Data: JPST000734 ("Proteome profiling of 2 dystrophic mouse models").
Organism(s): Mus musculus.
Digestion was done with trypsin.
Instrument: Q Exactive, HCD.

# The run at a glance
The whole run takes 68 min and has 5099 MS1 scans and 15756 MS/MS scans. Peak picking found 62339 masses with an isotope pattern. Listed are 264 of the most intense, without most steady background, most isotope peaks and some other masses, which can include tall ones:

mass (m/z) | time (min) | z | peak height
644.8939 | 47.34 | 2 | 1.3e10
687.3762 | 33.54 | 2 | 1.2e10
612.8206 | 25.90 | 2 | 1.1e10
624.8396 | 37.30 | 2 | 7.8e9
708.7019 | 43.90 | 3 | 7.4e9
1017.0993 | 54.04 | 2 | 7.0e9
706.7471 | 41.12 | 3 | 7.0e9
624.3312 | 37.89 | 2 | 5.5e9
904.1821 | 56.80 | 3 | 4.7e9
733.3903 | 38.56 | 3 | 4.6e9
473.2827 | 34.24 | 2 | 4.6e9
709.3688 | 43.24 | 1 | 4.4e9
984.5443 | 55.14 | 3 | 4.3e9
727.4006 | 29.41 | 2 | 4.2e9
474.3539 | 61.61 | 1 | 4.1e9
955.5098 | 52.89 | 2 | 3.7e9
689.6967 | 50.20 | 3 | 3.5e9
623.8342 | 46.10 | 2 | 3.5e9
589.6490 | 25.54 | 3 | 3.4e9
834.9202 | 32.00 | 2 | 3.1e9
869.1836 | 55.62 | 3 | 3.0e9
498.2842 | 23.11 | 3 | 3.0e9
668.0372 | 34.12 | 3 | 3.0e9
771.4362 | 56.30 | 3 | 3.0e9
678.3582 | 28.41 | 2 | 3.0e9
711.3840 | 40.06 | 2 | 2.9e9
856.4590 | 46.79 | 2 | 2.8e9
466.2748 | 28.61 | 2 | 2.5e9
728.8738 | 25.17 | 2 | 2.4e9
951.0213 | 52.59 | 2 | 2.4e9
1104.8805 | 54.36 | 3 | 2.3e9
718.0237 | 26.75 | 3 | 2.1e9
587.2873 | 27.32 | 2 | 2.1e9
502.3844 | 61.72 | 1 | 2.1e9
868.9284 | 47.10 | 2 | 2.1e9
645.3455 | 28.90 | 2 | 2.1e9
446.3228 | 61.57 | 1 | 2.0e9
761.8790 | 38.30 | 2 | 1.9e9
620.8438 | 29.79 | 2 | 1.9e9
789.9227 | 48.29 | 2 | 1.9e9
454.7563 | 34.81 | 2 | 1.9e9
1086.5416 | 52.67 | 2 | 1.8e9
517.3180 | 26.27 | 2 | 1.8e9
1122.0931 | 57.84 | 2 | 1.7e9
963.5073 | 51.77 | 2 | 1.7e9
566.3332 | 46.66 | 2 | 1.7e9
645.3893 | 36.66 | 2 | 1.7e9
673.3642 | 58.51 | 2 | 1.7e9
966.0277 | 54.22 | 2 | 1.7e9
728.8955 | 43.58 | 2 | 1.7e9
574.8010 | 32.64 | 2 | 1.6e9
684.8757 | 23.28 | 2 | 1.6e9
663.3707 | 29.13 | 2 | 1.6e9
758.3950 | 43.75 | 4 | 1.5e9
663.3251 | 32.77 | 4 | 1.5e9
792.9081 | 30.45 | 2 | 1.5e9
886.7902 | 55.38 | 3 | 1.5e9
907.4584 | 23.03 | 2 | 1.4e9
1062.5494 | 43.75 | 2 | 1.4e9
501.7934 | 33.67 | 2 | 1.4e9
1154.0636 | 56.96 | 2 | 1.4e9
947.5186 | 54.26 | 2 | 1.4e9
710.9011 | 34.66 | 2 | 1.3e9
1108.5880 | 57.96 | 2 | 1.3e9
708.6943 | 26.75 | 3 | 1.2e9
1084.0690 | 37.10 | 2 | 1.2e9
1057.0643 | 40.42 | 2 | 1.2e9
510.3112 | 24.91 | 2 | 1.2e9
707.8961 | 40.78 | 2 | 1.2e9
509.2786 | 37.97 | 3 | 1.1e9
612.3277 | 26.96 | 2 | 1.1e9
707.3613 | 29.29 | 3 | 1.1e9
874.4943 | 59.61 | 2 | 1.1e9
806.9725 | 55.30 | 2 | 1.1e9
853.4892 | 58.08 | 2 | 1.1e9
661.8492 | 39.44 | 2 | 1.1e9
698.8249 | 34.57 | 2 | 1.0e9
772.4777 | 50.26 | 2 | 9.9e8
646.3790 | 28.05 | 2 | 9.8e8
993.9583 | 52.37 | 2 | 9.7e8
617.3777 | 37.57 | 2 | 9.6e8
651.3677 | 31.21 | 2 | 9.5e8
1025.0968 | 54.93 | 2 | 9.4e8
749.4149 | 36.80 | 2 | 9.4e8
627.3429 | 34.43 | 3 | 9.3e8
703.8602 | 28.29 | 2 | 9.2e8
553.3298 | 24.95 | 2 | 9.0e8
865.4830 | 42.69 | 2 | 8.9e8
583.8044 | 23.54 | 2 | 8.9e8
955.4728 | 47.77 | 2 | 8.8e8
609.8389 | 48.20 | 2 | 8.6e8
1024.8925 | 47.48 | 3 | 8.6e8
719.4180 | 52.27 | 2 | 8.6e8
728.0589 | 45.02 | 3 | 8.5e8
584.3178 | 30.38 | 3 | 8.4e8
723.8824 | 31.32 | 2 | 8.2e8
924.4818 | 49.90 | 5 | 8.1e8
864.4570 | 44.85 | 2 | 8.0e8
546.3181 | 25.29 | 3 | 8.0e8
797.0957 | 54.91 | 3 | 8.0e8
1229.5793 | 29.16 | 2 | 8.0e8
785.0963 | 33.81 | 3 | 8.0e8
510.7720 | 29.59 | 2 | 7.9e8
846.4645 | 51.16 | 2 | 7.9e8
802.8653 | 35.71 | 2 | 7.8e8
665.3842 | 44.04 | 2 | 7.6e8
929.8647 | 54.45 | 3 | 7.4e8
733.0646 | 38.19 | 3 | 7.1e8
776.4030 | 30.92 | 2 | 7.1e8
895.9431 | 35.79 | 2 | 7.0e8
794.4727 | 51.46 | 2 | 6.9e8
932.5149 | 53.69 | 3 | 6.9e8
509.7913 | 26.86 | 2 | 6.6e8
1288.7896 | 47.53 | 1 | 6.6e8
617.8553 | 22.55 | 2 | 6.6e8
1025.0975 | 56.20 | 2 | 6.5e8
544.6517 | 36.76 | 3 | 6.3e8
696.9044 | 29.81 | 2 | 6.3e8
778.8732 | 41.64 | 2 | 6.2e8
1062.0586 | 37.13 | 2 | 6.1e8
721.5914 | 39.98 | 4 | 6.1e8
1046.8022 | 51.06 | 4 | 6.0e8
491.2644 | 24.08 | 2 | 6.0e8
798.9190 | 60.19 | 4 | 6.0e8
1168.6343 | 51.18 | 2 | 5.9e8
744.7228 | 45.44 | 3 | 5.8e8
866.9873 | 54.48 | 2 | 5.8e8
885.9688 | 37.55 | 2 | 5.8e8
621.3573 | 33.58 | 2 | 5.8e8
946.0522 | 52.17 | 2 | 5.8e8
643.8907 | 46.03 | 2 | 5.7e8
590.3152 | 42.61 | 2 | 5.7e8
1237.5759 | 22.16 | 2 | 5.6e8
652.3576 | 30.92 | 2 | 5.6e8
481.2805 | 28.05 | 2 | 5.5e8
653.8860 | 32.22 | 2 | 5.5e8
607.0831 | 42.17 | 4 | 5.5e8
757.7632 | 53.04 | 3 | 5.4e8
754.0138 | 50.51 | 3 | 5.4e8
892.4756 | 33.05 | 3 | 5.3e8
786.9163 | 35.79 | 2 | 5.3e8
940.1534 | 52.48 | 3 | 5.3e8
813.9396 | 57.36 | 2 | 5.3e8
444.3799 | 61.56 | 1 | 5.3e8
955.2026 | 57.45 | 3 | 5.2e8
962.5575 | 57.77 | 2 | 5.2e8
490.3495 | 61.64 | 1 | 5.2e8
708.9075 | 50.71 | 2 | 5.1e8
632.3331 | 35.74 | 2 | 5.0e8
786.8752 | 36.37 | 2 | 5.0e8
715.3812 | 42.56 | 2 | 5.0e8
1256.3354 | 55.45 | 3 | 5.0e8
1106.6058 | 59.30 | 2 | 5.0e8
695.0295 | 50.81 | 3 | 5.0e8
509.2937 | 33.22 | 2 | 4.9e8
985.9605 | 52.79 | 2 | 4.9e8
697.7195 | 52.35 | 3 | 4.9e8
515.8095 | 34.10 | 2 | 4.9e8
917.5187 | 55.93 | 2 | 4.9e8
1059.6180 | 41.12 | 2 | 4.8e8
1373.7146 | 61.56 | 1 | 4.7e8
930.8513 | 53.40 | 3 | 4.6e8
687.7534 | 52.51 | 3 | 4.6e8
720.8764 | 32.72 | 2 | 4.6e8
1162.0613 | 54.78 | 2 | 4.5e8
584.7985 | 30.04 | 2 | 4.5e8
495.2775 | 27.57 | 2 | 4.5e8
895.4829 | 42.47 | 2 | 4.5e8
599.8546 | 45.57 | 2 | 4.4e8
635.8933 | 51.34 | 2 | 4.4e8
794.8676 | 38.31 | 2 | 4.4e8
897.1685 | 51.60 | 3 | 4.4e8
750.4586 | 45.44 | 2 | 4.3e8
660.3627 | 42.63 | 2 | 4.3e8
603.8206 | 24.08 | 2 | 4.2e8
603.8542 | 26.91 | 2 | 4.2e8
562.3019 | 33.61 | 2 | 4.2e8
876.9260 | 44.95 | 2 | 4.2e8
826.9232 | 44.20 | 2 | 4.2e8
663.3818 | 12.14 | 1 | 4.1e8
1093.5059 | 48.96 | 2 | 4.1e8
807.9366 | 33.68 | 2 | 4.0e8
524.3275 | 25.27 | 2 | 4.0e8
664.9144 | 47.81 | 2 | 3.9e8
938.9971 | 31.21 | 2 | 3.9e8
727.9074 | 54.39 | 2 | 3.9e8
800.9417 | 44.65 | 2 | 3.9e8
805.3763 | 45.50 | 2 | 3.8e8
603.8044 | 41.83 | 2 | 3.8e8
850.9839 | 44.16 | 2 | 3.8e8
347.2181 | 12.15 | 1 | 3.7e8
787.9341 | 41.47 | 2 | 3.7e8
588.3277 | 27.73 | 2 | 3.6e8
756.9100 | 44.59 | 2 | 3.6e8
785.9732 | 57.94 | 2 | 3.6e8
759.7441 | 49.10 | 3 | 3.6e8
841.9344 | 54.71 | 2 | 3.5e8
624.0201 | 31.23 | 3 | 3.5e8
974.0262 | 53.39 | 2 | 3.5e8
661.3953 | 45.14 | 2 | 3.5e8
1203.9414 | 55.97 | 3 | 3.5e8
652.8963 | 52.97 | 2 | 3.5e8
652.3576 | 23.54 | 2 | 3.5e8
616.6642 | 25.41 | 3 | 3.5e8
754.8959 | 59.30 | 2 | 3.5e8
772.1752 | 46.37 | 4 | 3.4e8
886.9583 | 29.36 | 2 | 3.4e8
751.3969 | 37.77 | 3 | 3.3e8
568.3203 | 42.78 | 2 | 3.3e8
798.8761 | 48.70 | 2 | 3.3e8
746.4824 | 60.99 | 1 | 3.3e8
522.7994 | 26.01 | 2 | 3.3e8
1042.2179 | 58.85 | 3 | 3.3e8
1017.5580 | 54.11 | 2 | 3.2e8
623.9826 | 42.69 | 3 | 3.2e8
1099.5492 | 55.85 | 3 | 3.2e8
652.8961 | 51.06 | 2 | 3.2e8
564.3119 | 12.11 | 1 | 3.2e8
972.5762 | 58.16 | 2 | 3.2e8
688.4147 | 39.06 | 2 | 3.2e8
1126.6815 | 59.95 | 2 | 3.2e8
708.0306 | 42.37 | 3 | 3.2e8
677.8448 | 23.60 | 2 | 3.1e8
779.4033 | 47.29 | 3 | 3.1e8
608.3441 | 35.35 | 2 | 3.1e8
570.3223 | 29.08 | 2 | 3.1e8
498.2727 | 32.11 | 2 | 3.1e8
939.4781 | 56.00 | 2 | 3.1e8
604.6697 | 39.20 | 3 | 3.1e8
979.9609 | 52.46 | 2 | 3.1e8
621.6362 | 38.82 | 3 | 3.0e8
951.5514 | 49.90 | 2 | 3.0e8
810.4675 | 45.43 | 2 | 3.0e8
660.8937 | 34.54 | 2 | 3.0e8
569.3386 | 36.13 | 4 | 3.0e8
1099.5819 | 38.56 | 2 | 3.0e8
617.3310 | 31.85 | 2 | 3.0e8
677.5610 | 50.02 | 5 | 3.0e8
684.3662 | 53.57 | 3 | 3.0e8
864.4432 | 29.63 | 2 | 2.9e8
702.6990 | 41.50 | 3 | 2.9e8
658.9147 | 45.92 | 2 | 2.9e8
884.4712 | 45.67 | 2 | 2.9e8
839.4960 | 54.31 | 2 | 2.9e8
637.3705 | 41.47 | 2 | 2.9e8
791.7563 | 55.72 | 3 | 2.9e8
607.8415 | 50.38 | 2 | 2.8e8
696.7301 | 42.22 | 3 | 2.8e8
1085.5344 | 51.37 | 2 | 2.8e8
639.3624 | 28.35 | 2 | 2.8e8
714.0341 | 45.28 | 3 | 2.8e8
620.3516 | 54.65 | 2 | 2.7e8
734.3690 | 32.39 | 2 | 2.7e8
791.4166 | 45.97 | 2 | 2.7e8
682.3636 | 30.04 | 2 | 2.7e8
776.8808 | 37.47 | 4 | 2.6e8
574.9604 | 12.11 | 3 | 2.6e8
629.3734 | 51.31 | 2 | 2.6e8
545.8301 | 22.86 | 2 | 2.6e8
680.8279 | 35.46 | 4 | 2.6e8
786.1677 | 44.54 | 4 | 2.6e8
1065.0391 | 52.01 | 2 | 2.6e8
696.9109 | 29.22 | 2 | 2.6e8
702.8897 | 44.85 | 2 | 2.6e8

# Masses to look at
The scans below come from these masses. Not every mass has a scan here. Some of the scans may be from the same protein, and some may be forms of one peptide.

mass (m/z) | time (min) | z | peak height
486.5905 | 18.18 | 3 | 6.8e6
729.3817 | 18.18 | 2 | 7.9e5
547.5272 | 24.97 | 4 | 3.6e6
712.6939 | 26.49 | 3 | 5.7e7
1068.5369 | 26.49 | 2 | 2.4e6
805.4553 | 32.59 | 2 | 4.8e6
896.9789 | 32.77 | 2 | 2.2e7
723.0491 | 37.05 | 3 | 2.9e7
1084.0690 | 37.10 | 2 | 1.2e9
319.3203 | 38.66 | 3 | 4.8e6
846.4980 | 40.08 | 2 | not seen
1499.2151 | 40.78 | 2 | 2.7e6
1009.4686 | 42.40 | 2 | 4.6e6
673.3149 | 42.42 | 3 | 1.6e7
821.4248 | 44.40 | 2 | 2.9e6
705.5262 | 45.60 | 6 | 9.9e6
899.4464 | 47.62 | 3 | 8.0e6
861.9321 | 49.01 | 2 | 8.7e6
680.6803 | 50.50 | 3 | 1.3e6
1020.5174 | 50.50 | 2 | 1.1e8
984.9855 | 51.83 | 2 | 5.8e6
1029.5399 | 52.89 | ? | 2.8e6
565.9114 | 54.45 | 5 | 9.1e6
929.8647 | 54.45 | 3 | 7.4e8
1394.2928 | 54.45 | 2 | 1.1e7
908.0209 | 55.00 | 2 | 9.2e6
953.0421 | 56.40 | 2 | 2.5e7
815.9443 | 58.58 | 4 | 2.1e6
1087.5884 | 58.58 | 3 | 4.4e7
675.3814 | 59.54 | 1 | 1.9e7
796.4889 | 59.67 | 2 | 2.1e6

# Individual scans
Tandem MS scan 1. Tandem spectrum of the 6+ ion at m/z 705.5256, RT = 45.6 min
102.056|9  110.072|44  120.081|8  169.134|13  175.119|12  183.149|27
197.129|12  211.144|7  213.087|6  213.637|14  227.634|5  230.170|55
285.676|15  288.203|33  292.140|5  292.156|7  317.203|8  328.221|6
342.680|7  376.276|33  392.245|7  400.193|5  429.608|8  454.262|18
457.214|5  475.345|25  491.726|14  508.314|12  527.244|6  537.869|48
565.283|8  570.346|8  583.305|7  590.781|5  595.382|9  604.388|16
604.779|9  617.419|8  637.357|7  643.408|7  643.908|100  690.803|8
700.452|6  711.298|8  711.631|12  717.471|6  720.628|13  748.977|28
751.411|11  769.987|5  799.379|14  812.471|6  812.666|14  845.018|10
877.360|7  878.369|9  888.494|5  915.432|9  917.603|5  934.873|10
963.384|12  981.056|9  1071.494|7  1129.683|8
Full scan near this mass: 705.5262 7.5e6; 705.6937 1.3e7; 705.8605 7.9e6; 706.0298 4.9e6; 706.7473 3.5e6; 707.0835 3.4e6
Candidates:
  (tmt)-SHETDGGSAHGDEEDDGPHFEPVVPLPDK(tmt)IEVK(tmt) selected as M+1 (confident)
Protein: E3 SUMO-protein ligase RanBP2 (Ranbp2, Q9ERU9)
Peak identities: 102.056: Imm-E, 110.072: Imm-H, 120.081: Imm-F, 169.134: int(PV-CO), 183.149: int(PL-CO), 197.129: int(PV), 211.144: int(PL), 213.087: int(PD), 227.634: b2^2, 230.170: tag ion, 292.140: int(GPH), 292.156: b3^2, 317.203: b1, 342.680: b4^2, 376.276: y1, 400.193: b5^2, 429.608: y7^3, 454.262: b2, 457.214: b7^2, 475.345: y2, 491.726: b8-H2O^2, 527.244: b9-H2O^2, 537.869: y5^2, 570.346: int(PDK(tmt)), 583.305: b3, 595.382: y6^2, 604.388: y3, 604.779: b10^2, 643.908: y7^2, 690.803: b12^2, 700.452: y8^2, 717.471: y4, 720.628: b19^3, 748.977: y9^2, 799.379: b5, 812.471: int(PDK(tmt)IE), 812.666: b21^3, 845.018: b22^3, 877.360: b15^2, 934.873: b16^2, 963.384: b17^2, 1071.494: b9

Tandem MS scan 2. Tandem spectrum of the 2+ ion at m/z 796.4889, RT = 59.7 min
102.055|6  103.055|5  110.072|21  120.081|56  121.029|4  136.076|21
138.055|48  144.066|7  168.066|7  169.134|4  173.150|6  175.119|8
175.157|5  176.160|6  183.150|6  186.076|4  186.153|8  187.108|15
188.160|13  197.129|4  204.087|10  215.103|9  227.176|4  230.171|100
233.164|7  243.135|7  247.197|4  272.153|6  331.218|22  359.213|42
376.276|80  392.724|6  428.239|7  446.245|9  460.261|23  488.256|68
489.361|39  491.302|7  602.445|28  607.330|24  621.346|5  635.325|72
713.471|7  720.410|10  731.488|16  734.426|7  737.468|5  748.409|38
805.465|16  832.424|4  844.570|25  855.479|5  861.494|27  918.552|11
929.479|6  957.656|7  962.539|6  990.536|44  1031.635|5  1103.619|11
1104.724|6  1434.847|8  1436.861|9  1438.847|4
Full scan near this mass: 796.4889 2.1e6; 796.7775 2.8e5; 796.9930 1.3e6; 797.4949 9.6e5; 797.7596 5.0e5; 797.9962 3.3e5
Candidates:
  (tmt)-EEFILEILK(tmt) (confident)
Protein: Titin (Ttn, A2ASS6)
Peak identities: 102.055: Imm-E, 120.081: Imm-F, 227.176: int(IL), 230.171: tag ion, 243.135: int(LE), 331.218: a1, 359.213: b1, 376.276: y1, 460.261: a2, 488.256: b2, 489.361: y2, 602.445: y3, 607.330: a3, 635.325: b3, 713.471: y4-H2O, 720.410: a4, 731.488: y4, 748.409: b4, 844.570: y5, 861.494: b5, 957.656: y6, 962.539: a6, 990.536: b6, 1103.619: b7, 1104.724: y7

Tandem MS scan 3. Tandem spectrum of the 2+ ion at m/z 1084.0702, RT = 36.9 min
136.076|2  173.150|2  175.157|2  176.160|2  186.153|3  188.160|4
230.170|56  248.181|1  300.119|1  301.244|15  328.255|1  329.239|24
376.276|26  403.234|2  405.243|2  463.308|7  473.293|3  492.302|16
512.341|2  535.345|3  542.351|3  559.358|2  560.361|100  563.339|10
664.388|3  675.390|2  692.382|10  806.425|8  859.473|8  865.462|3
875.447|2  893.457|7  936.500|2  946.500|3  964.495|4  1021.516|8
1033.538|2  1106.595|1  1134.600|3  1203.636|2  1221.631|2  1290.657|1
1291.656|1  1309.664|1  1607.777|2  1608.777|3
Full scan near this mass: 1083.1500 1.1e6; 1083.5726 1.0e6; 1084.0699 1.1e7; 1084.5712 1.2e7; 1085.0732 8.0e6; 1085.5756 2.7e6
Candidates:
  (tmt)-VYAENSAGLSSPSDPSK(tmt) (confident)
Protein: Titin (Ttn, A2ASS6)
Peak identities: 136.076: Imm-Y, 230.170: tag ion, 300.119: int(PSD), 301.244: a1, 329.239: b1, 376.276: y1, 463.308: y2, 492.302: b2, 535.345: a3, 542.351: y3-H2O, 560.361: y3, 563.339: b3, 664.388: a4, 675.390: y4, 692.382: b4, 806.425: b5, 859.473: y6, 865.462: a6, 875.447: b6-H2O, 893.457: b6, 936.500: a7, 946.500: y7, 964.495: b7, 1021.516: b8, 1033.538: y8, 1134.600: b9, 1203.636: y10, 1221.631: b10, 1290.657: b11-H2O, 1291.656: b11-H2O isotope, 1607.777: b14, 1608.777: b14 isotope

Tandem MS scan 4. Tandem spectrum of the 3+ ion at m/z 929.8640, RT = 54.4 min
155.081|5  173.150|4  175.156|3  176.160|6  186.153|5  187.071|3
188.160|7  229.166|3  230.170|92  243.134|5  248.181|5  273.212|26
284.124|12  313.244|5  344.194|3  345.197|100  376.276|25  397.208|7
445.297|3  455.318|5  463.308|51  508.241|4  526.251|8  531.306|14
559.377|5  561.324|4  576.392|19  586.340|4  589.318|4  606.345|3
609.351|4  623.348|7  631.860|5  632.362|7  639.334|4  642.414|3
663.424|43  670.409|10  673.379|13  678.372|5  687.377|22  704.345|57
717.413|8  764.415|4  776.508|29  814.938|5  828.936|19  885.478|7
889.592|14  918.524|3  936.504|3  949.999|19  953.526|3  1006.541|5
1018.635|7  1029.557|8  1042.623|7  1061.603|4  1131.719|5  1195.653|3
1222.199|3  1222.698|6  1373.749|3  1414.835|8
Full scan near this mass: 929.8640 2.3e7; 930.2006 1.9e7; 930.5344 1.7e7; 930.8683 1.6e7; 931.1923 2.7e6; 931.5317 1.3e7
Candidates:
  (tmt)-DPFDK(tmt)PSQPGELEILSISK(tmt) (confident)
Protein: Titin (Ttn, A2ASS6)
Peak identities: 155.081: int(PG), 187.071: int(GE), 230.170: tag ion, 243.134: int(EL), 284.124: int(PGE), 345.197: b1, 376.276: y1, 397.208: int(PGEL), 445.297: y6^2, 455.318: int(K(tmt)P), 463.308: y2, 526.251: int(PGELE), 531.306: b5^2, 561.324: a3, 576.392: y3, 589.318: b3, 623.348: b7^2, 639.334: int(PGELEI), 663.424: y4, 670.409: int(K(tmt)PSQ), 678.372: b8-H2O^2, 687.377: b8^2, 704.345: b4, 717.413: int(PFDK(tmt)), 764.415: b10^2, 776.508: y5, 828.936: b11^2, 885.478: b12^2, 889.592: y6, 949.999: b13^2, 1006.541: b14^2, 1018.635: y7, 1042.623: y15^2, 1061.603: b5, 1131.719: y8, 1222.199: y18^2, 1222.698: y18^2 isotope, 1373.749: b8, 1414.835: y11

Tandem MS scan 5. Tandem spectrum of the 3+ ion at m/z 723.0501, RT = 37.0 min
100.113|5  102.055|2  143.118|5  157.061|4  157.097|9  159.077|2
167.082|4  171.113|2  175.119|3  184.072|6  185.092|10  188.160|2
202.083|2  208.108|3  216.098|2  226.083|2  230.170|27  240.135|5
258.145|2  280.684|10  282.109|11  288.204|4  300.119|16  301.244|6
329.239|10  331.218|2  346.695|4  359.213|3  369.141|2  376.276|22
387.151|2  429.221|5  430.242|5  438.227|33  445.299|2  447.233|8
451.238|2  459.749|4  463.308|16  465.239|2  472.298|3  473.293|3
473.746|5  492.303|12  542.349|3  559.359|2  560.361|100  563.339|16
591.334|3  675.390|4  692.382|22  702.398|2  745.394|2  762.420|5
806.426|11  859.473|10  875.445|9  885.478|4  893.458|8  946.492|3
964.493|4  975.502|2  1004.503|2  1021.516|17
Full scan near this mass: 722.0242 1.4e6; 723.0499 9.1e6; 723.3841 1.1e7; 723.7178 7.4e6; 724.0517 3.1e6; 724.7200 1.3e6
Same neutral mass as scan 3, at another charge and at about the same time. Recurring here: scan 3's b6, b7, b8, y1, y2, y3, y4 and y6.
Candidates:
  (tmt)-VYAENSAGLSSPSDPSK(tmt) (confident)
Protein: Titin (Ttn, A2ASS6)
Peak identities: 102.055: Imm-E, 143.118: int(GL-CO), 157.097: int(SP-CO), 159.077: int(SA), 167.082: int(SP-H2O), 171.113: int(GL), 184.072: int(NS-H2O), 185.092: int(SP), 202.083: int(NS), 216.098: int(SAG), 230.170: tag ion, 240.135: int(GLS-H2O), 258.145: int(GLS), 280.684: y3^2, 282.109: int(PSD-H2O), 300.119: int(PSD), 301.244: a1, 329.239: b1, 376.276: y1, 387.151: int(SPSD), 430.242: y6^2, 445.299: y2-H2O, 463.308: y2, 465.239: y7-NH3^2, 492.303: b2, 542.349: y3-H2O, 560.361: y3, 563.339: b3, 675.390: y4, 692.382: b4, 745.394: y5-NH3, 762.420: y5, 806.426: b5, 859.473: y6, 875.445: b6-H2O, 893.458: b6, 964.493: b7, 1021.516: b8

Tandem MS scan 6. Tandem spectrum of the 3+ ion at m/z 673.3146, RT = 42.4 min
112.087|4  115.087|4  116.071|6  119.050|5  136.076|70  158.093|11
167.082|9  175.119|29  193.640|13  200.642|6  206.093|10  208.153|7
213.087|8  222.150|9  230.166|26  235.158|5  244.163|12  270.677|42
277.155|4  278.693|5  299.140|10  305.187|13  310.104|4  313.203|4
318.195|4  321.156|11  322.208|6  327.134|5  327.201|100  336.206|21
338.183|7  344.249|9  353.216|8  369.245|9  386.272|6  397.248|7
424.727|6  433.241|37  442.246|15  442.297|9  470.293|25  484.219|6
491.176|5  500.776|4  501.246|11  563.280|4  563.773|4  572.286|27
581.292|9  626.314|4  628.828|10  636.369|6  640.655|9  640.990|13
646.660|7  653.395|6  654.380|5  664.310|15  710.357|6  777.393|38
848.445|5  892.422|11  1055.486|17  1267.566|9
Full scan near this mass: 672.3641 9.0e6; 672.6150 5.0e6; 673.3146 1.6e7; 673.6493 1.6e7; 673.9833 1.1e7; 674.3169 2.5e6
Candidates:
  (tmt)-RTPS(ph)PDYDLYYYR (probable)
Protein: Titin (Ttn, A2ASS6)
Peak identities: 112.087: Imm-R-NH3, 136.076: Imm-Y, 158.093: y1-NH3, 175.119: y1, 193.640: b1^2, 213.087: int(PD), 235.158: b2-H2O^2, 244.163: b2^2, 277.155: int(LY), 299.140: int(YY-CO), 321.156: y2-NH3, 327.134: int(YY), 327.201: b4-H3PO4^2, 338.183: y2, 386.272: b1, 433.241: b6-H3PO4^2, 470.293: b2-NH3, 484.219: y3-NH3, 491.176: int(PDYD), 501.246: y3, 572.286: b8-H3PO4^2, 628.828: b9-H3PO4^2, 640.655: parent-H3PO4^3, 640.990: parent-H3PO4^3 isotope, 653.395: b4-H3PO4, 664.310: y4, 710.357: b10-H3PO4^2, 777.393: y5, 892.422: y6, 1055.486: y7, 1267.566: y9

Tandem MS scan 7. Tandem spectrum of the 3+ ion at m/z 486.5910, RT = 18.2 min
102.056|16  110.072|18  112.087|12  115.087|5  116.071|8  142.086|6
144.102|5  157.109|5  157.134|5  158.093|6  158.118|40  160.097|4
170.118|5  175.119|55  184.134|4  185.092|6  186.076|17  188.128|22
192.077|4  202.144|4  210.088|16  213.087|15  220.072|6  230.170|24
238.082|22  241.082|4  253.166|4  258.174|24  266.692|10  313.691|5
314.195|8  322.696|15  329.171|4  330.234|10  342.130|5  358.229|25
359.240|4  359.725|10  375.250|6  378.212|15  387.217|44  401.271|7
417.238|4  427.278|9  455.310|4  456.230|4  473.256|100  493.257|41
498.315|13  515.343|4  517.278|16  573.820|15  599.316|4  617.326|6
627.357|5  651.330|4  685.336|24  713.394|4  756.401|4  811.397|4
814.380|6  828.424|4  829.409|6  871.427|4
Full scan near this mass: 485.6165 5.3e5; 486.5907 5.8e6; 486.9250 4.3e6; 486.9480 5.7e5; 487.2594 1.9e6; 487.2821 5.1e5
Candidates:
  (tmt)-QDPDEEALRR (confident)
Protein: LIM domain-binding protein 3 (Ldb3, Q9JKS4)
Peak identities: 102.056: Imm-E, 112.087: Imm-R-NH3, 157.109: y1-H2O, 158.093: y1-NH3, 175.119: y1, 185.092: int(DP-CO), 213.087: int(DP), 230.170: tag ion, 258.174: y4^2, 313.691: y5-H2O^2, 314.195: y2-NH3, 322.696: y5^2, 329.171: y8^3, 330.234: a1, 342.130: int(PDE), 358.229: b1, 378.212: y6-H2O^2, 387.217: y6^2, 427.278: y3-NH3, 456.230: b2-NH3, 473.256: b2, 493.257: y8^2, 498.315: y4-NH3, 515.343: y4, 627.357: y5-NH3, 685.336: b4, 756.401: y6-NH3, 814.380: b5, 871.427: y7-NH3

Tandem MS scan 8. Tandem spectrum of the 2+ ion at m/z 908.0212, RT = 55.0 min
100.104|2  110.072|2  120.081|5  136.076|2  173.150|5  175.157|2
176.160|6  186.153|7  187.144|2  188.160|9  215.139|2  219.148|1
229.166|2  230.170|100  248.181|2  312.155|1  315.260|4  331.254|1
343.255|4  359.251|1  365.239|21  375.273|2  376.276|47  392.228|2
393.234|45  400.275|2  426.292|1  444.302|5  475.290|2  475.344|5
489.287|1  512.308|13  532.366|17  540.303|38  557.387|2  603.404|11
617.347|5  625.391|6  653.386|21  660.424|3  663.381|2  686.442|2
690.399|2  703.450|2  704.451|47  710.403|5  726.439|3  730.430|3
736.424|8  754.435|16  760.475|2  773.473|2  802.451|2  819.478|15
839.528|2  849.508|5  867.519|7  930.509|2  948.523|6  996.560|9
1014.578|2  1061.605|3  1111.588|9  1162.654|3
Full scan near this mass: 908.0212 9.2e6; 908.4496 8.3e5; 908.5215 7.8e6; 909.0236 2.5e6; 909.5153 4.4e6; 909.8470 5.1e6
Candidates:
  (tmt)-YFLTLEN(deam)TAGVK(tmt) (confident)
Protein: Titin (Ttn, A2ASS6)
Peak identities: 120.081: Imm-F, 136.076: Imm-Y, 187.144: int(LT-CO), 215.139: int(LT), 230.170: tag ion, 359.251: y1-NH3, 365.239: a1, 376.276: y1, 393.234: b1, 475.290: int(FLTL), 475.344: y2, 512.308: a2, 532.366: y3, 540.303: b2, 603.404: y4, 625.391: a3, 653.386: b3, 686.442: y5-H2O, 704.451: y5, 726.439: a4, 736.424: b4-H2O, 754.435: b4, 802.451: y6-NH3, 819.478: y6, 839.528: a5, 849.508: b5-H2O, 867.519: b5, 930.509: y7-H2O, 948.523: y7, 996.560: b6, 1061.605: y8, 1111.588: b7, 1162.654: y9

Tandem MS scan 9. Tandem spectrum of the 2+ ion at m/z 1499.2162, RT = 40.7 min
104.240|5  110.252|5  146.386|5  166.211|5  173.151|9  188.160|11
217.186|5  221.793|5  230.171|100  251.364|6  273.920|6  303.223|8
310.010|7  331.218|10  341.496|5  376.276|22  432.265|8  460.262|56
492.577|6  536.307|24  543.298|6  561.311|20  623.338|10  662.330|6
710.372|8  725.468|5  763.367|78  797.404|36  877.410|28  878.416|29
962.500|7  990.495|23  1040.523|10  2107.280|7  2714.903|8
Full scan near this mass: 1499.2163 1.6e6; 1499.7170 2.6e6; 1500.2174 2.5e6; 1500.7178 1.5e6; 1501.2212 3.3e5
Candidates:
  (tmt)-TETSDGGLYAC(cam)TVTNSAGSVSSSC(cam)K(tmt) (confident)
Protein: Titin (Ttn, A2ASS6)
Peak identities: 230.171: tag ion, 303.223: a1, 331.218: b1, 376.276: y1, 432.265: a2, 460.262: b2, 536.307: y2, 543.298: b3-H2O, 561.311: b3, 623.338: y3, 710.372: y4, 763.367: b5, 797.404: y5, 877.410: b7, 878.416: y15-H2O^2, 962.500: a8, 990.495: b8, 1040.523: y8

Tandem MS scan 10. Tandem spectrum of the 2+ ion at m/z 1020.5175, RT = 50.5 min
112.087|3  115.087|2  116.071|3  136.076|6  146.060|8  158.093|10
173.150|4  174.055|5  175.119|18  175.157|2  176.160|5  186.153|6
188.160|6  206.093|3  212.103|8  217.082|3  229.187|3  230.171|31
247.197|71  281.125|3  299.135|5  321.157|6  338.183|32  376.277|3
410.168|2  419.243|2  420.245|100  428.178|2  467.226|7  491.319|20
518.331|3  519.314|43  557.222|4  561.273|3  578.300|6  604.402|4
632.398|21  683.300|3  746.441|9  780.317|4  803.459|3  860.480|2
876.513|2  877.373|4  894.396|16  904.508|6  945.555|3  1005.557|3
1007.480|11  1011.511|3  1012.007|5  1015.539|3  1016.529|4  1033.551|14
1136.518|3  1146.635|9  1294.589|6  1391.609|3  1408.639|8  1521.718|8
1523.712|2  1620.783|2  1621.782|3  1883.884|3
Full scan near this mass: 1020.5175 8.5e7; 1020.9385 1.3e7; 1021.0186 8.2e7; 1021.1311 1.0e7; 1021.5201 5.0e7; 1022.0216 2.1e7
Candidates:
  (tmt)-W(kyn)VLNGTELPNSEEYR (probable)
Protein: Titin (Ttn, A2ASS6)
Peak identities: 112.087: Imm-R-NH3, 136.076: Imm-Y, 158.093: y1-NH3, 175.119: y1, 212.103: int(PN), 217.082: int(SE), 230.171: tag ion, 281.125: int(PNS-H2O), 299.135: int(PNS), 321.157: y2-NH3, 338.183: y2, 420.245: b1, 428.178: int(PNSE), 467.226: y3, 491.319: a2, 519.314: b2, 557.222: int(PNSEE), 604.402: a3, 632.398: b3, 683.300: y5, 746.441: b4, 780.317: y6-NH3, 803.459: b5, 876.513: a6, 877.373: y7-NH3, 894.396: y7, 904.508: b6, 1005.557: a7, 1007.480: y8, 1011.511: parent-H2O^2, 1012.007: parent-NH3^2, 1015.539: b7-H2O, 1016.529: b7-NH3, 1033.551: b7, 1136.518: y9, 1146.635: b8, 1294.589: y11, 1391.609: y12-NH3, 1408.639: y12, 1521.718: y13, 1620.783: y14, 1621.782: y14 isotope

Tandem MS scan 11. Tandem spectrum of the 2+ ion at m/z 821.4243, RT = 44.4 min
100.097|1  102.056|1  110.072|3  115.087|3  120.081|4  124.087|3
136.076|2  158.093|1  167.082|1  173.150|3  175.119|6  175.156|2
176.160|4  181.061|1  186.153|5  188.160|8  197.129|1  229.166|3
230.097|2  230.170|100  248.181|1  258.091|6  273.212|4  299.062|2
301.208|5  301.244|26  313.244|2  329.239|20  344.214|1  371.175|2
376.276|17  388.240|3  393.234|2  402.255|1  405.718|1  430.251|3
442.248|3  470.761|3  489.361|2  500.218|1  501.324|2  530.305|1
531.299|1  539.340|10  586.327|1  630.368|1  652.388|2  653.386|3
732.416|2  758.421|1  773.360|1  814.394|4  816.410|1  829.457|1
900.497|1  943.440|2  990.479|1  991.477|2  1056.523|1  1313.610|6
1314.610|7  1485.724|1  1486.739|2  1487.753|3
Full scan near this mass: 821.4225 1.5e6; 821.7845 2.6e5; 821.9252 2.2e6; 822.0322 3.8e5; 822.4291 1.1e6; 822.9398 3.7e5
Candidates:
  (tmt)-VPC(cam)LEC(cam)N(deam)YK(tmt) (confident)
Protein: Titin (Ttn, A2ASS6)
Peak identities: 102.056: Imm-E, 136.076: Imm-Y, 230.170: tag ion, 301.244: a1, 329.239: b1, 371.175: int(PC(cam)L), 376.276: y1, 500.218: int(PC(cam)LE), 539.340: y2, 586.327: b3, 814.394: y4, 943.440: y5, 1056.523: y6, 1313.610: y8, 1314.610: y8 isotope

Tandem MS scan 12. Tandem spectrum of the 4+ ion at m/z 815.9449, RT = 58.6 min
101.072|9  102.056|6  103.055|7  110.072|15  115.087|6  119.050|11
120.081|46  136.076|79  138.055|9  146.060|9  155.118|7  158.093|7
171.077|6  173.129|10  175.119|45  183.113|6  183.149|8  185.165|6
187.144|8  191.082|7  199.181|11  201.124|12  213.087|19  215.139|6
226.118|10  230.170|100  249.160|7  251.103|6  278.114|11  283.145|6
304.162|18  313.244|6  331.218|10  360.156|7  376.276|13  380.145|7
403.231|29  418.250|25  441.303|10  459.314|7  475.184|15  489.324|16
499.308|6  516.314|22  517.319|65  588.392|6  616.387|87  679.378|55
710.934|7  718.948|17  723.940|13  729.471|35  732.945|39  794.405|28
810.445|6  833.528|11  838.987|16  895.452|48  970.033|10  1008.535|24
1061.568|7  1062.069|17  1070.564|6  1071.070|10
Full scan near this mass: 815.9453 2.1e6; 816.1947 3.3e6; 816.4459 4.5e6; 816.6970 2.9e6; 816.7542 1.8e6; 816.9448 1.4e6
Candidates:
  (tmt)-TSVVLSW(kyn)TK(tmt)PDFDGGSIITDYLVER (probable)
Protein: Titin (Ttn, A2ASS6)
Peak identities: 102.056: Imm-E, 120.081: Imm-F, 136.076: Imm-Y, 158.093: y1-NH3, 173.129: int(LS-CO), 175.119: y1, 183.113: int(LS-H2O), 187.144: int(IT-CO), 201.124: int(LS), 213.087: int(PD), 215.139: int(IT), 230.170: tag ion, 278.114: int(SW(kyn)), 304.162: y2, 331.218: b1, 360.156: int(PDF), 380.145: int(TDY), 403.231: y3, 418.250: b2, 441.303: int(TK(tmt)-H2O), 459.314: int(TK(tmt)), 475.184: int(PDFD), 489.324: a3, 499.308: b3-H2O, 516.314: y4, 517.319: b3, 588.392: a4, 616.387: b4, 679.378: y5, 723.940: b9-H2O^2, 729.471: b5, 732.945: b9^2, 794.405: y6, 838.987: b11^2, 895.452: y7, 970.033: b13^2, 1008.535: y8, 1061.568: b16-H2O^2, 1070.564: b16^2, 1071.070: b16^2 isotope

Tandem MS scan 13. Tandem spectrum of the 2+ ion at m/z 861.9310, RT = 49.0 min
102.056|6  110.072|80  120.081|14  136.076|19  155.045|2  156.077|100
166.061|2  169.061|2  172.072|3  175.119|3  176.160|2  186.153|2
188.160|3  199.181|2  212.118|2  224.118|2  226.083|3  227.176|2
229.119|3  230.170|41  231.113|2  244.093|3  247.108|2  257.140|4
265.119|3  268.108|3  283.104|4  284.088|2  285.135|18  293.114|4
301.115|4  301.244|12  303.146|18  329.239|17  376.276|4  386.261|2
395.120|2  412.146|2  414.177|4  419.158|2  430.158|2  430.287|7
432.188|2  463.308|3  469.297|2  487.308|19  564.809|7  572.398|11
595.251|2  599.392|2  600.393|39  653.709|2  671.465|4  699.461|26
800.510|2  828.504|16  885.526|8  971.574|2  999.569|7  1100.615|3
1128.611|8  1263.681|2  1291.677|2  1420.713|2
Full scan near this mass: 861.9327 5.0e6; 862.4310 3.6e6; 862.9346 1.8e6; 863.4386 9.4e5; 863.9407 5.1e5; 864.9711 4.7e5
Candidates:
  (tmt)-VTGLVEGNEYEFH (confident)
Protein: Titin (Ttn, A2ASS6)
Peak identities: 102.056: Imm-E, 110.072: Imm-H, 120.081: Imm-F, 136.076: Imm-Y, 156.077: y1, 172.072: int(GN), 226.083: int(NE-H2O), 229.119: int(VE), 230.170: tag ion, 244.093: int(NE), 265.119: int(EY-CO), 283.104: int(EGN-H2O), 285.135: y2-H2O, 293.114: int(EY), 301.115: int(EGN), 301.244: a1, 303.146: y2, 329.239: b1, 414.177: y3-H2O, 430.158: int(EGNE), 430.287: b2, 432.188: y3, 469.297: b3-H2O, 487.308: b3, 572.398: a4, 595.251: y4, 600.393: b4, 671.465: a5, 699.461: b5, 800.510: a6, 828.504: b6, 885.526: b7, 971.574: a8, 999.569: b8, 1100.615: a9, 1128.611: b9, 1263.681: a10, 1291.677: b10, 1420.713: b11

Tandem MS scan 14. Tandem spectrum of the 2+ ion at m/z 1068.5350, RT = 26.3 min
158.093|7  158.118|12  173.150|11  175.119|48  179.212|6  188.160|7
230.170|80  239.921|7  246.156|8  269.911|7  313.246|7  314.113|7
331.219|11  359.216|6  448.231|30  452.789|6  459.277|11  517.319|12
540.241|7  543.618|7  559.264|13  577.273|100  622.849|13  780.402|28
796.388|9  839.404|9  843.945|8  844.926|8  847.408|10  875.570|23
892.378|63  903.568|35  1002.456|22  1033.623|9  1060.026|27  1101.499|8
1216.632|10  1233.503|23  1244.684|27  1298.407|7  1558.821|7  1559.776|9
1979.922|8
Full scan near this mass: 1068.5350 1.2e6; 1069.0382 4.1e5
Candidates:
  (tmt)-TQSK(tmt)PEDEADEW(ox)AR (probable)
Protein: LIM domain-binding protein 3 (Ldb3, Q9JKS4)
Peak identities: 158.093: y1-NH3, 175.119: y1, 230.170: tag ion, 246.156: y2, 331.219: b1, 448.231: y3, 459.277: b2, 559.264: y4-H2O, 577.273: y4, 622.849: b7^2, 780.402: b10^2, 839.404: y12^2, 844.926: b11^2, 875.570: a4, 892.378: y7, 903.568: b4, 1060.026: parent-NH3^2, 1233.503: y10, 1244.684: b7

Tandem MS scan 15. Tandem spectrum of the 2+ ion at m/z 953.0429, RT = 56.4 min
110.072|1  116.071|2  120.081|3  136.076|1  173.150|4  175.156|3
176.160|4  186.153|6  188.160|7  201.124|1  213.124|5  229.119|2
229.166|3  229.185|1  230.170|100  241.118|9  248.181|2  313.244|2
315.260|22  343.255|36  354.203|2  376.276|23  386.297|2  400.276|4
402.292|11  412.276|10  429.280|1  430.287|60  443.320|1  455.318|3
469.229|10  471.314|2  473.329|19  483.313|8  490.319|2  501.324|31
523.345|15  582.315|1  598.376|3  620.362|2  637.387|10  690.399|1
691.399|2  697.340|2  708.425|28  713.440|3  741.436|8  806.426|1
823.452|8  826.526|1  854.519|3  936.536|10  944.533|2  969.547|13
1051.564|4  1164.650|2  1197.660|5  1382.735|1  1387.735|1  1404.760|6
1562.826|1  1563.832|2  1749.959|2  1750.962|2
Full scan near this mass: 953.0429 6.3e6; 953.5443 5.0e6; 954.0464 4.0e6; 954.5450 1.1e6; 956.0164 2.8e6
Candidates:
  (tmt)-LSAPE(me)LDIDANFK(tmt) (probable)
Protein: Titin (Ttn, A2ASS6)
Peak identities: 120.081: Imm-F, 201.124: int(LD-CO), 213.124: int(PE(me)-CO), 229.119: int(LD), 230.170: tag ion, 241.118: int(PE(me)), 315.260: a1, 343.255: b1, 354.203: int(PE(me)L), 376.276: y1, 402.292: a2, 412.276: b2-H2O, 430.287: b2, 469.229: int(PE(me)LD), 473.329: a3, 483.313: b3-H2O, 501.324: b3, 523.345: y2, 582.315: int(PE(me)LDI), 598.376: b4, 620.362: y3-NH3, 637.387: y3, 691.399: y4-NH3, 697.340: int(PE(me)LDID), 708.425: y4, 713.440: a5, 741.436: b5, 806.426: y5-NH3, 823.452: y5, 826.526: a6, 854.519: b6, 936.536: y6, 944.533: parent-NH3^2, 969.547: b7, 1051.564: y7, 1164.650: y8, 1197.660: b9, 1382.735: b11, 1387.735: y10-NH3, 1404.760: y10, 1562.826: y12, 1563.832: y12 isotope

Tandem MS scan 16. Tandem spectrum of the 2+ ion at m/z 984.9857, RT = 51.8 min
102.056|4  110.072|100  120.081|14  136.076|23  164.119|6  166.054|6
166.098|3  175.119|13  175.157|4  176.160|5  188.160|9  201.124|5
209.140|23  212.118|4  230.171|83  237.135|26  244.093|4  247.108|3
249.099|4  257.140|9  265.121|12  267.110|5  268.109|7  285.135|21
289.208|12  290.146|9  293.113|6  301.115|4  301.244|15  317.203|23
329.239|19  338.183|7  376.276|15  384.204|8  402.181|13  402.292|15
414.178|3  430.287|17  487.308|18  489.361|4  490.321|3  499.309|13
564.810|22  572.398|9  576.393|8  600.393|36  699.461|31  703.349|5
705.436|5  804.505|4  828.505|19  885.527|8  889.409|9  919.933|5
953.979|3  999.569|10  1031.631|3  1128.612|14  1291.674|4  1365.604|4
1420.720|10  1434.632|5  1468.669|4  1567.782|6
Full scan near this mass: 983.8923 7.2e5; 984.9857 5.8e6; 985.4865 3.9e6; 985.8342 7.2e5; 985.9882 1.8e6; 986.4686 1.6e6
Compared with scan 13, this peptide measures about 246.11 Da heavier. Shared peaks include scan 13's b4, b5, b6, b7, b8, b9, b10 and b11. Moved by the same mass: scan 13's y1 to 402.181 (y3 here).
Candidates:
  (tmt)-VTGLVEGNEYEFHVM(ox) (confident)
Protein: Titin (Ttn, A2ASS6)
Peak identities: 102.056: Imm-E, 110.072: Imm-H, 120.081: Imm-F, 136.076: Imm-Y, 166.054: y1, 201.124: y2-CH4SO, 209.140: int(HV-CO), 230.171: tag ion, 237.135: int(HV), 244.093: int(NE), 257.140: int(FH-CO), 265.121: y2, 285.135: int(FH), 293.113: int(EY), 301.115: int(EGN), 301.244: a1, 329.239: b1, 338.183: y3-CH4SO, 384.204: int(FHV), 402.181: y3, 402.292: a2, 414.178: int(EFH), 430.287: b2, 487.308: b3, 572.398: a4, 600.393: b4, 699.461: b5, 828.505: b6, 885.527: b7, 999.569: b8, 1128.612: b9, 1291.674: b10, 1420.720: b11, 1567.782: b12

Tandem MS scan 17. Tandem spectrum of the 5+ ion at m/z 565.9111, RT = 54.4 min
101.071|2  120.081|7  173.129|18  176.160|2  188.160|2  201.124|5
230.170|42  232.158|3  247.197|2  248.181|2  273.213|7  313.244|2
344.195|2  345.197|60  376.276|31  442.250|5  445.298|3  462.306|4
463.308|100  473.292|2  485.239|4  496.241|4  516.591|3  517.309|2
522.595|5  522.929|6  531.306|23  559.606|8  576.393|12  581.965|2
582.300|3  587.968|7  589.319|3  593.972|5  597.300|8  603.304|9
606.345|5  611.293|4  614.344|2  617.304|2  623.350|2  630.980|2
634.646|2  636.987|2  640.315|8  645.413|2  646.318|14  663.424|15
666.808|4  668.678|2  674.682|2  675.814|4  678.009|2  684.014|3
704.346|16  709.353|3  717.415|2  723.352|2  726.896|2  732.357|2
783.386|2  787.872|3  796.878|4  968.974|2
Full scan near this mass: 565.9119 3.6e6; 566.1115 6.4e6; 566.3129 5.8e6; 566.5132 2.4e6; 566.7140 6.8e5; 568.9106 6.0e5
Relative to scan 4, this peptide measures about 37.95 Da heavier. The peaks in common include that scan's b4, b5^2, b7^2, y1, y2, y3, y4 and y6^2. Moved by the same mass, divided by the ion's charge: that scan's b13^2 to 968.974.
Candidates:
  (tmt)-DPFDK(tmt)PSQPGELEILSISK(tmt) with a calcium ion in place of two protons (+37.947 Da); the site is not settled (probable)
Protein: Titin (Ttn, A2ASS6)
Peak identities: 101.071: Imm-Q, 120.081: Imm-F, 173.129: int(LS-CO), 201.124: int(LS), 230.170: tag ion, 232.158: y2^2, 345.197: b1, 376.276: y1, 442.250: b2, 445.298: y6^2, 463.308: y2, 473.292: int(DK(tmt)), 531.306: b5^2, 576.393: y3, 589.319: b3, 614.344: b7-H2O^2, 623.350: b7^2, 645.413: y4-H2O, 663.424: y4, 704.346: b4, 717.415: int(PFDK(tmt)), 726.896: y11^2, 968.974: b13^2

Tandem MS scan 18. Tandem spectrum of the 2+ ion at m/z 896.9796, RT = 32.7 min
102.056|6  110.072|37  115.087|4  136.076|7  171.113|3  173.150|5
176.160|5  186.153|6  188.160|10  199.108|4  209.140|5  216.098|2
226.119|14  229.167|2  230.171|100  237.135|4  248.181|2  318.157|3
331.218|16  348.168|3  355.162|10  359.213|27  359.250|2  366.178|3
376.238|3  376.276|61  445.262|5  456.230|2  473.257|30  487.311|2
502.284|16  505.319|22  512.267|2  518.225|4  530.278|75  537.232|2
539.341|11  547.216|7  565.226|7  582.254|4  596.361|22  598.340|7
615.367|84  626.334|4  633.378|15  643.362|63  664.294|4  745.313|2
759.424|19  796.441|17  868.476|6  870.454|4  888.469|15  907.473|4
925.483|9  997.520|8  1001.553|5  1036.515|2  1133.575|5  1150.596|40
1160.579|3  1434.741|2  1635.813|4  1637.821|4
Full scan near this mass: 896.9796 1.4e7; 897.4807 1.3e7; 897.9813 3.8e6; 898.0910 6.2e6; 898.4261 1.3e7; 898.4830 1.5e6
Candidates:
  (tmt)-ENGLPQEYQEK(tmt) (confident)
Protein: Gamma-glutamylcyclotransferase (Ggct, Q9D7X8)
Peak identities: 102.056: Imm-E, 136.076: Imm-Y, 171.113: int(GL), 226.119: int(PQ), 230.171: tag ion, 331.218: a1, 355.162: int(PQE), 359.213: b1, 359.250: y1-NH3, 376.276: y1, 445.262: a2, 456.230: b2-NH3, 473.257: b2, 487.311: y2-H2O, 502.284: a3, 505.319: y2, 512.267: b3-H2O, 518.225: int(PQEY), 530.278: b3, 615.367: y3-H2O, 626.334: b4-NH3, 633.378: y3, 643.362: b4, 796.441: y4, 868.476: b6, 888.469: parent-NH3^2, 907.473: y5-H2O, 925.483: y5, 997.520: b7, 1036.515: y6-NH3, 1133.575: y7-NH3, 1150.596: y7, 1160.579: b8, 1434.741: y10

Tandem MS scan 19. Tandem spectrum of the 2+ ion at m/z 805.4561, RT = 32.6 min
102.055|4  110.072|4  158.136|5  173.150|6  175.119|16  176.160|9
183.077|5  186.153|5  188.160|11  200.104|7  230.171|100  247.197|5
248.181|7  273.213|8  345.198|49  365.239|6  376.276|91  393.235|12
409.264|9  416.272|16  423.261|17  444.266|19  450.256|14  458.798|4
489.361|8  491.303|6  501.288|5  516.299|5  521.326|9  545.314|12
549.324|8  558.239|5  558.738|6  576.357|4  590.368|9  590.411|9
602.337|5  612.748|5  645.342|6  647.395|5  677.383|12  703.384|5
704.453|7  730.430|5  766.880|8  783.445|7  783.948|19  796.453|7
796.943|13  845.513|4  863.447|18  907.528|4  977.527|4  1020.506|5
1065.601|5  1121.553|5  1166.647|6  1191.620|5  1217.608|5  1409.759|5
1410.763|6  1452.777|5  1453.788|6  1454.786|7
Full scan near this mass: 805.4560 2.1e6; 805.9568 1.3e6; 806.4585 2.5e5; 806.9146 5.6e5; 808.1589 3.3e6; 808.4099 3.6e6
Candidates:
  (tmt)-N(deam)VTGTTSETIK(tmt) (confident)
Protein: Titin (Ttn, A2ASS6)
Peak identities: 102.055: Imm-E, 230.171: tag ion, 345.198: b1, 376.276: y1, 416.272: a2, 444.266: b2, 489.361: y2, 545.314: b3, 590.411: y3, 602.337: b4, 703.384: b5, 796.453: parent-H2O^2, 796.943: parent-NH3^2, 907.528: y6, 1020.506: b8, 1065.601: y8, 1121.553: b9, 1166.647: y9, 1217.608: b10-NH3

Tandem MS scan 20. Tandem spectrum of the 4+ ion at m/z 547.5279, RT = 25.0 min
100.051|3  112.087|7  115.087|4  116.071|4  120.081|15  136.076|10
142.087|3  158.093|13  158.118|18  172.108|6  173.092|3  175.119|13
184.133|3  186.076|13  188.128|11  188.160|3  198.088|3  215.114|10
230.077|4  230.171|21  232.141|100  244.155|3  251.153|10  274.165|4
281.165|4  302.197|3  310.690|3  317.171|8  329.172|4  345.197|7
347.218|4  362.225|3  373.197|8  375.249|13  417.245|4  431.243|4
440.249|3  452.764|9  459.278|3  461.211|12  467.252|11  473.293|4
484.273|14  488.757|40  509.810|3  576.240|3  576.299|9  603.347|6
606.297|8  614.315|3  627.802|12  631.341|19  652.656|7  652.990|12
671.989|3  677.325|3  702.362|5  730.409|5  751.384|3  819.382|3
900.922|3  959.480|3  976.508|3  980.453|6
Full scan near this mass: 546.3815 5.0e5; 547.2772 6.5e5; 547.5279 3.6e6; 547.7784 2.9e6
Candidates:
  (tmt)-DRFVNDYDK(tmt)DNDGR (confident)
Protein: Reticulocalbin-2 (Rcn2, Q8BP92)
Peak identities: 112.087: Imm-R-NH3, 120.081: Imm-F, 136.076: Imm-Y, 158.093: y1-NH3, 175.119: y1, 215.114: y2-NH3, 230.077: int(ND), 230.171: tag ion, 232.141: y2, 251.153: b2^2, 345.197: b1, 431.243: b5^2, 461.211: y4, 467.252: y6^2, 473.293: int(DK(tmt)), 484.273: b2-NH3, 488.757: b6^2, 576.240: y5, 576.299: b10^3, 606.297: y8^2, 614.315: b11^3, 627.802: b8^2, 631.341: b3-NH3, 652.656: b12^3, 652.990: b12^3 isotope, 702.362: int(DK(tmt)DN), 730.409: b4-NH3, 751.384: int(DYDK(tmt)), 959.480: b6-NH3, 976.508: b6

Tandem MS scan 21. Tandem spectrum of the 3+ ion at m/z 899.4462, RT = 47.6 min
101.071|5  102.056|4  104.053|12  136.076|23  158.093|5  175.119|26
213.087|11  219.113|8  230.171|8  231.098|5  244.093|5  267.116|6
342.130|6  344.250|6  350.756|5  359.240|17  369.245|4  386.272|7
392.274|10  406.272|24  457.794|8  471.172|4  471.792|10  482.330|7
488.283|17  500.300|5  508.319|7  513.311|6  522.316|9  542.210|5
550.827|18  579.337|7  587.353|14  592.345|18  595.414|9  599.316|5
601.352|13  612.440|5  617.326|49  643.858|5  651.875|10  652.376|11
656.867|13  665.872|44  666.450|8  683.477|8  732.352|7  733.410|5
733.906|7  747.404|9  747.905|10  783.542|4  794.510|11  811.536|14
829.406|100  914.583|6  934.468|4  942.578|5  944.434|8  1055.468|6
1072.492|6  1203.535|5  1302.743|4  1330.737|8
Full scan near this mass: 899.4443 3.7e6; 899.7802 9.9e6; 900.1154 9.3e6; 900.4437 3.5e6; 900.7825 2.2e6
Candidates:
  (tmt)-RILAQMTGTEYMQDPDEEALR (confident)
Protein: LIM domain-binding protein 3 (Ldb3, Q9JKS4)
Peak identities: 101.071: Imm-Q, 102.056: Imm-E, 104.053: Imm-M, 136.076: Imm-Y, 158.093: y1-NH3, 175.119: y1, 213.087: int(DP), 230.171: tag ion, 231.098: int(TE), 244.093: int(QD), 342.130: int(PDE), 359.240: y3, 386.272: b1, 406.272: b5^2, 471.172: int(PDEE), 471.792: b6^2, 482.330: b2-NH3, 488.283: y4, 513.311: b7-H2O^2, 522.316: b7^2, 542.210: int(PDEEA), 550.827: b8^2, 592.345: b9-H2O^2, 595.414: b3-NH3, 599.316: y5-H2O, 601.352: b9^2, 612.440: b3, 617.326: y5, 656.867: b10-H2O^2, 665.872: b10^2, 666.450: b4-NH3, 683.477: b4, 732.352: y6, 747.404: b11^2, 747.905: b11^2 isotope, 783.542: a5, 794.510: b5-NH3, 811.536: b5, 829.406: y7, 914.583: a6, 934.468: b14^2, 942.578: b6, 944.434: y8, 1055.468: y9-NH3, 1072.492: y9, 1203.535: y10, 1302.743: a10, 1330.737: b10

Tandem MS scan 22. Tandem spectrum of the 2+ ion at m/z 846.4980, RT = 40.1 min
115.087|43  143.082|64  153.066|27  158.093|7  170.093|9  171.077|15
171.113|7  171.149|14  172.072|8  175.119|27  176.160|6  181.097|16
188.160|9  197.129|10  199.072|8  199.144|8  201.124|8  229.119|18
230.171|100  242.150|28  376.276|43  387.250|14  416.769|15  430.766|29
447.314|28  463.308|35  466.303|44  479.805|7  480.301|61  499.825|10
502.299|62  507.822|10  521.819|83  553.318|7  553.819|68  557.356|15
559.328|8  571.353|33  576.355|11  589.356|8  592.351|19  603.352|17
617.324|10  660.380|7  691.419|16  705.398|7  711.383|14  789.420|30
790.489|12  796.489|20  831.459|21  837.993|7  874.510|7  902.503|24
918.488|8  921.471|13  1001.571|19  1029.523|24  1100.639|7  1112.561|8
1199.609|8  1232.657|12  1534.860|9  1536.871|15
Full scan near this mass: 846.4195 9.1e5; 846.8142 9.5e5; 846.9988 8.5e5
Candidates:
  (tmt)-TK(succ)TEIVVESK(tmt) (probable)
Protein: Synemin (Synm, Q70IV5)
Peak identities: 230.171: tag ion, 376.276: y1, 463.308: y2, 559.328: b2, 592.351: y3, 660.380: b3, 691.419: y4, 789.420: b4, 790.489: y5, 874.510: a5, 902.503: b5, 1001.571: b6, 1100.639: b7

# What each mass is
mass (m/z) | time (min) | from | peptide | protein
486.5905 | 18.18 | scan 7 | (tmt)-QDPDEEALRR | Ldb3
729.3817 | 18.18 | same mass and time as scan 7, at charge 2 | (tmt)-QDPDEEALRR | Ldb3
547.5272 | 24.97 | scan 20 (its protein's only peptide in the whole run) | (tmt)-DRFVNDYDK(tmt)DNDGR | Rcn2 (rests on one peptide)
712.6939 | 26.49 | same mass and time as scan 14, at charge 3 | (tmt)-TQSK(tmt)PEDEADEW(ox)AR | Ldb3
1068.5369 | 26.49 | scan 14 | (tmt)-TQSK(tmt)PEDEADEW(ox)AR | Ldb3
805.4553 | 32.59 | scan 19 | (tmt)-N(deam)VTGTTSETIK(tmt) | Ttn
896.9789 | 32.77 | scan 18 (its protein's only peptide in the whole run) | (tmt)-ENGLPQEYQEK(tmt) | Ggct (rests on one peptide)
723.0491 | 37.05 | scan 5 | (tmt)-VYAENSAGLSSPSDPSK(tmt) | Ttn
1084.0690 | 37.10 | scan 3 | (tmt)-VYAENSAGLSSPSDPSK(tmt) | Ttn
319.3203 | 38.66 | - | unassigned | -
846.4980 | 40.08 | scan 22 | (tmt)-TK(succ)TEIVVESK(tmt) | Synm
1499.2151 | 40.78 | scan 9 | (tmt)-TETSDGGLYAC(cam)TVTNSAGSVSSSC(cam)K(tmt) | Ttn
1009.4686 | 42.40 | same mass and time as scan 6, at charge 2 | (tmt)-RTPS(ph)PDYDLYYYR | Ttn
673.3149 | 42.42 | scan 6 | (tmt)-RTPS(ph)PDYDLYYYR | Ttn
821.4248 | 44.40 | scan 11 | (tmt)-VPC(cam)LEC(cam)N(deam)YK(tmt) | Ttn
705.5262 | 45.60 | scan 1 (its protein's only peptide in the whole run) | (tmt)-SHETDGGSAHGDEEDDGPHFEPVVPLPDK(tmt)IEVK(tmt) selected as M+1 | Ranbp2 (rests on one peptide)
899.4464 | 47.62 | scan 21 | (tmt)-RILAQMTGTEYMQDPDEEALR | Ldb3
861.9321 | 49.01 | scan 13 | (tmt)-VTGLVEGNEYEFH | Ttn
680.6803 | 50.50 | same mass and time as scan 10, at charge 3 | (tmt)-W(kyn)VLNGTELPNSEEYR | Ttn
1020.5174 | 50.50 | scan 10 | (tmt)-W(kyn)VLNGTELPNSEEYR | Ttn
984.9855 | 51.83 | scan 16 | (tmt)-VTGLVEGNEYEFHVM(ox) | Ttn
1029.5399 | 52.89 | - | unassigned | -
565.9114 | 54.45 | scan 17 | (tmt)-DPFDK(tmt)PSQPGELEILSISK(tmt) with a calcium ion in place of two protons (+37.947 Da); the site is not settled | Ttn
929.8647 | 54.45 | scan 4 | (tmt)-DPFDK(tmt)PSQPGELEILSISK(tmt) | Ttn
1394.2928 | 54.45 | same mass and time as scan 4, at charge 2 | (tmt)-DPFDK(tmt)PSQPGELEILSISK(tmt) | Ttn
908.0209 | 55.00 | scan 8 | (tmt)-YFLTLEN(deam)TAGVK(tmt) | Ttn
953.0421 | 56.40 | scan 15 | (tmt)-LSAPE(me)LDIDANFK(tmt) | Ttn
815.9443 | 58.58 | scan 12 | (tmt)-TSVVLSW(kyn)TK(tmt)PDFDGGSIITDYLVER | Ttn
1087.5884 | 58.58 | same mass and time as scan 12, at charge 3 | (tmt)-TSVVLSW(kyn)TK(tmt)PDFDGGSIITDYLVER | Ttn
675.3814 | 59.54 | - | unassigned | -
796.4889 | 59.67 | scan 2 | (tmt)-EEFILEILK(tmt) | Ttn

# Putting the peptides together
- Scans 2, 3, 4, 5, 6, 8, 9, 10, 11, 12, 13, 15, 16, 17 and 19: 13 peptides of Titin (Ttn, A2ASS6). These scans cover residues 29266-29290, 29620-29636, 30003-30017, 30141-30153, 30507-30518, 30682-30690, 31604-31614, 32215-32233, 33858-33870, 34694-34727 and 34859-34873 of its 35213 residues.
- Scans 7, 14 and 21: 3 peptides of LIM domain-binding protein 3 (Ldb3, Q9JKS4). These scans cover residues 249-262 and 273-294 of its 723 residues.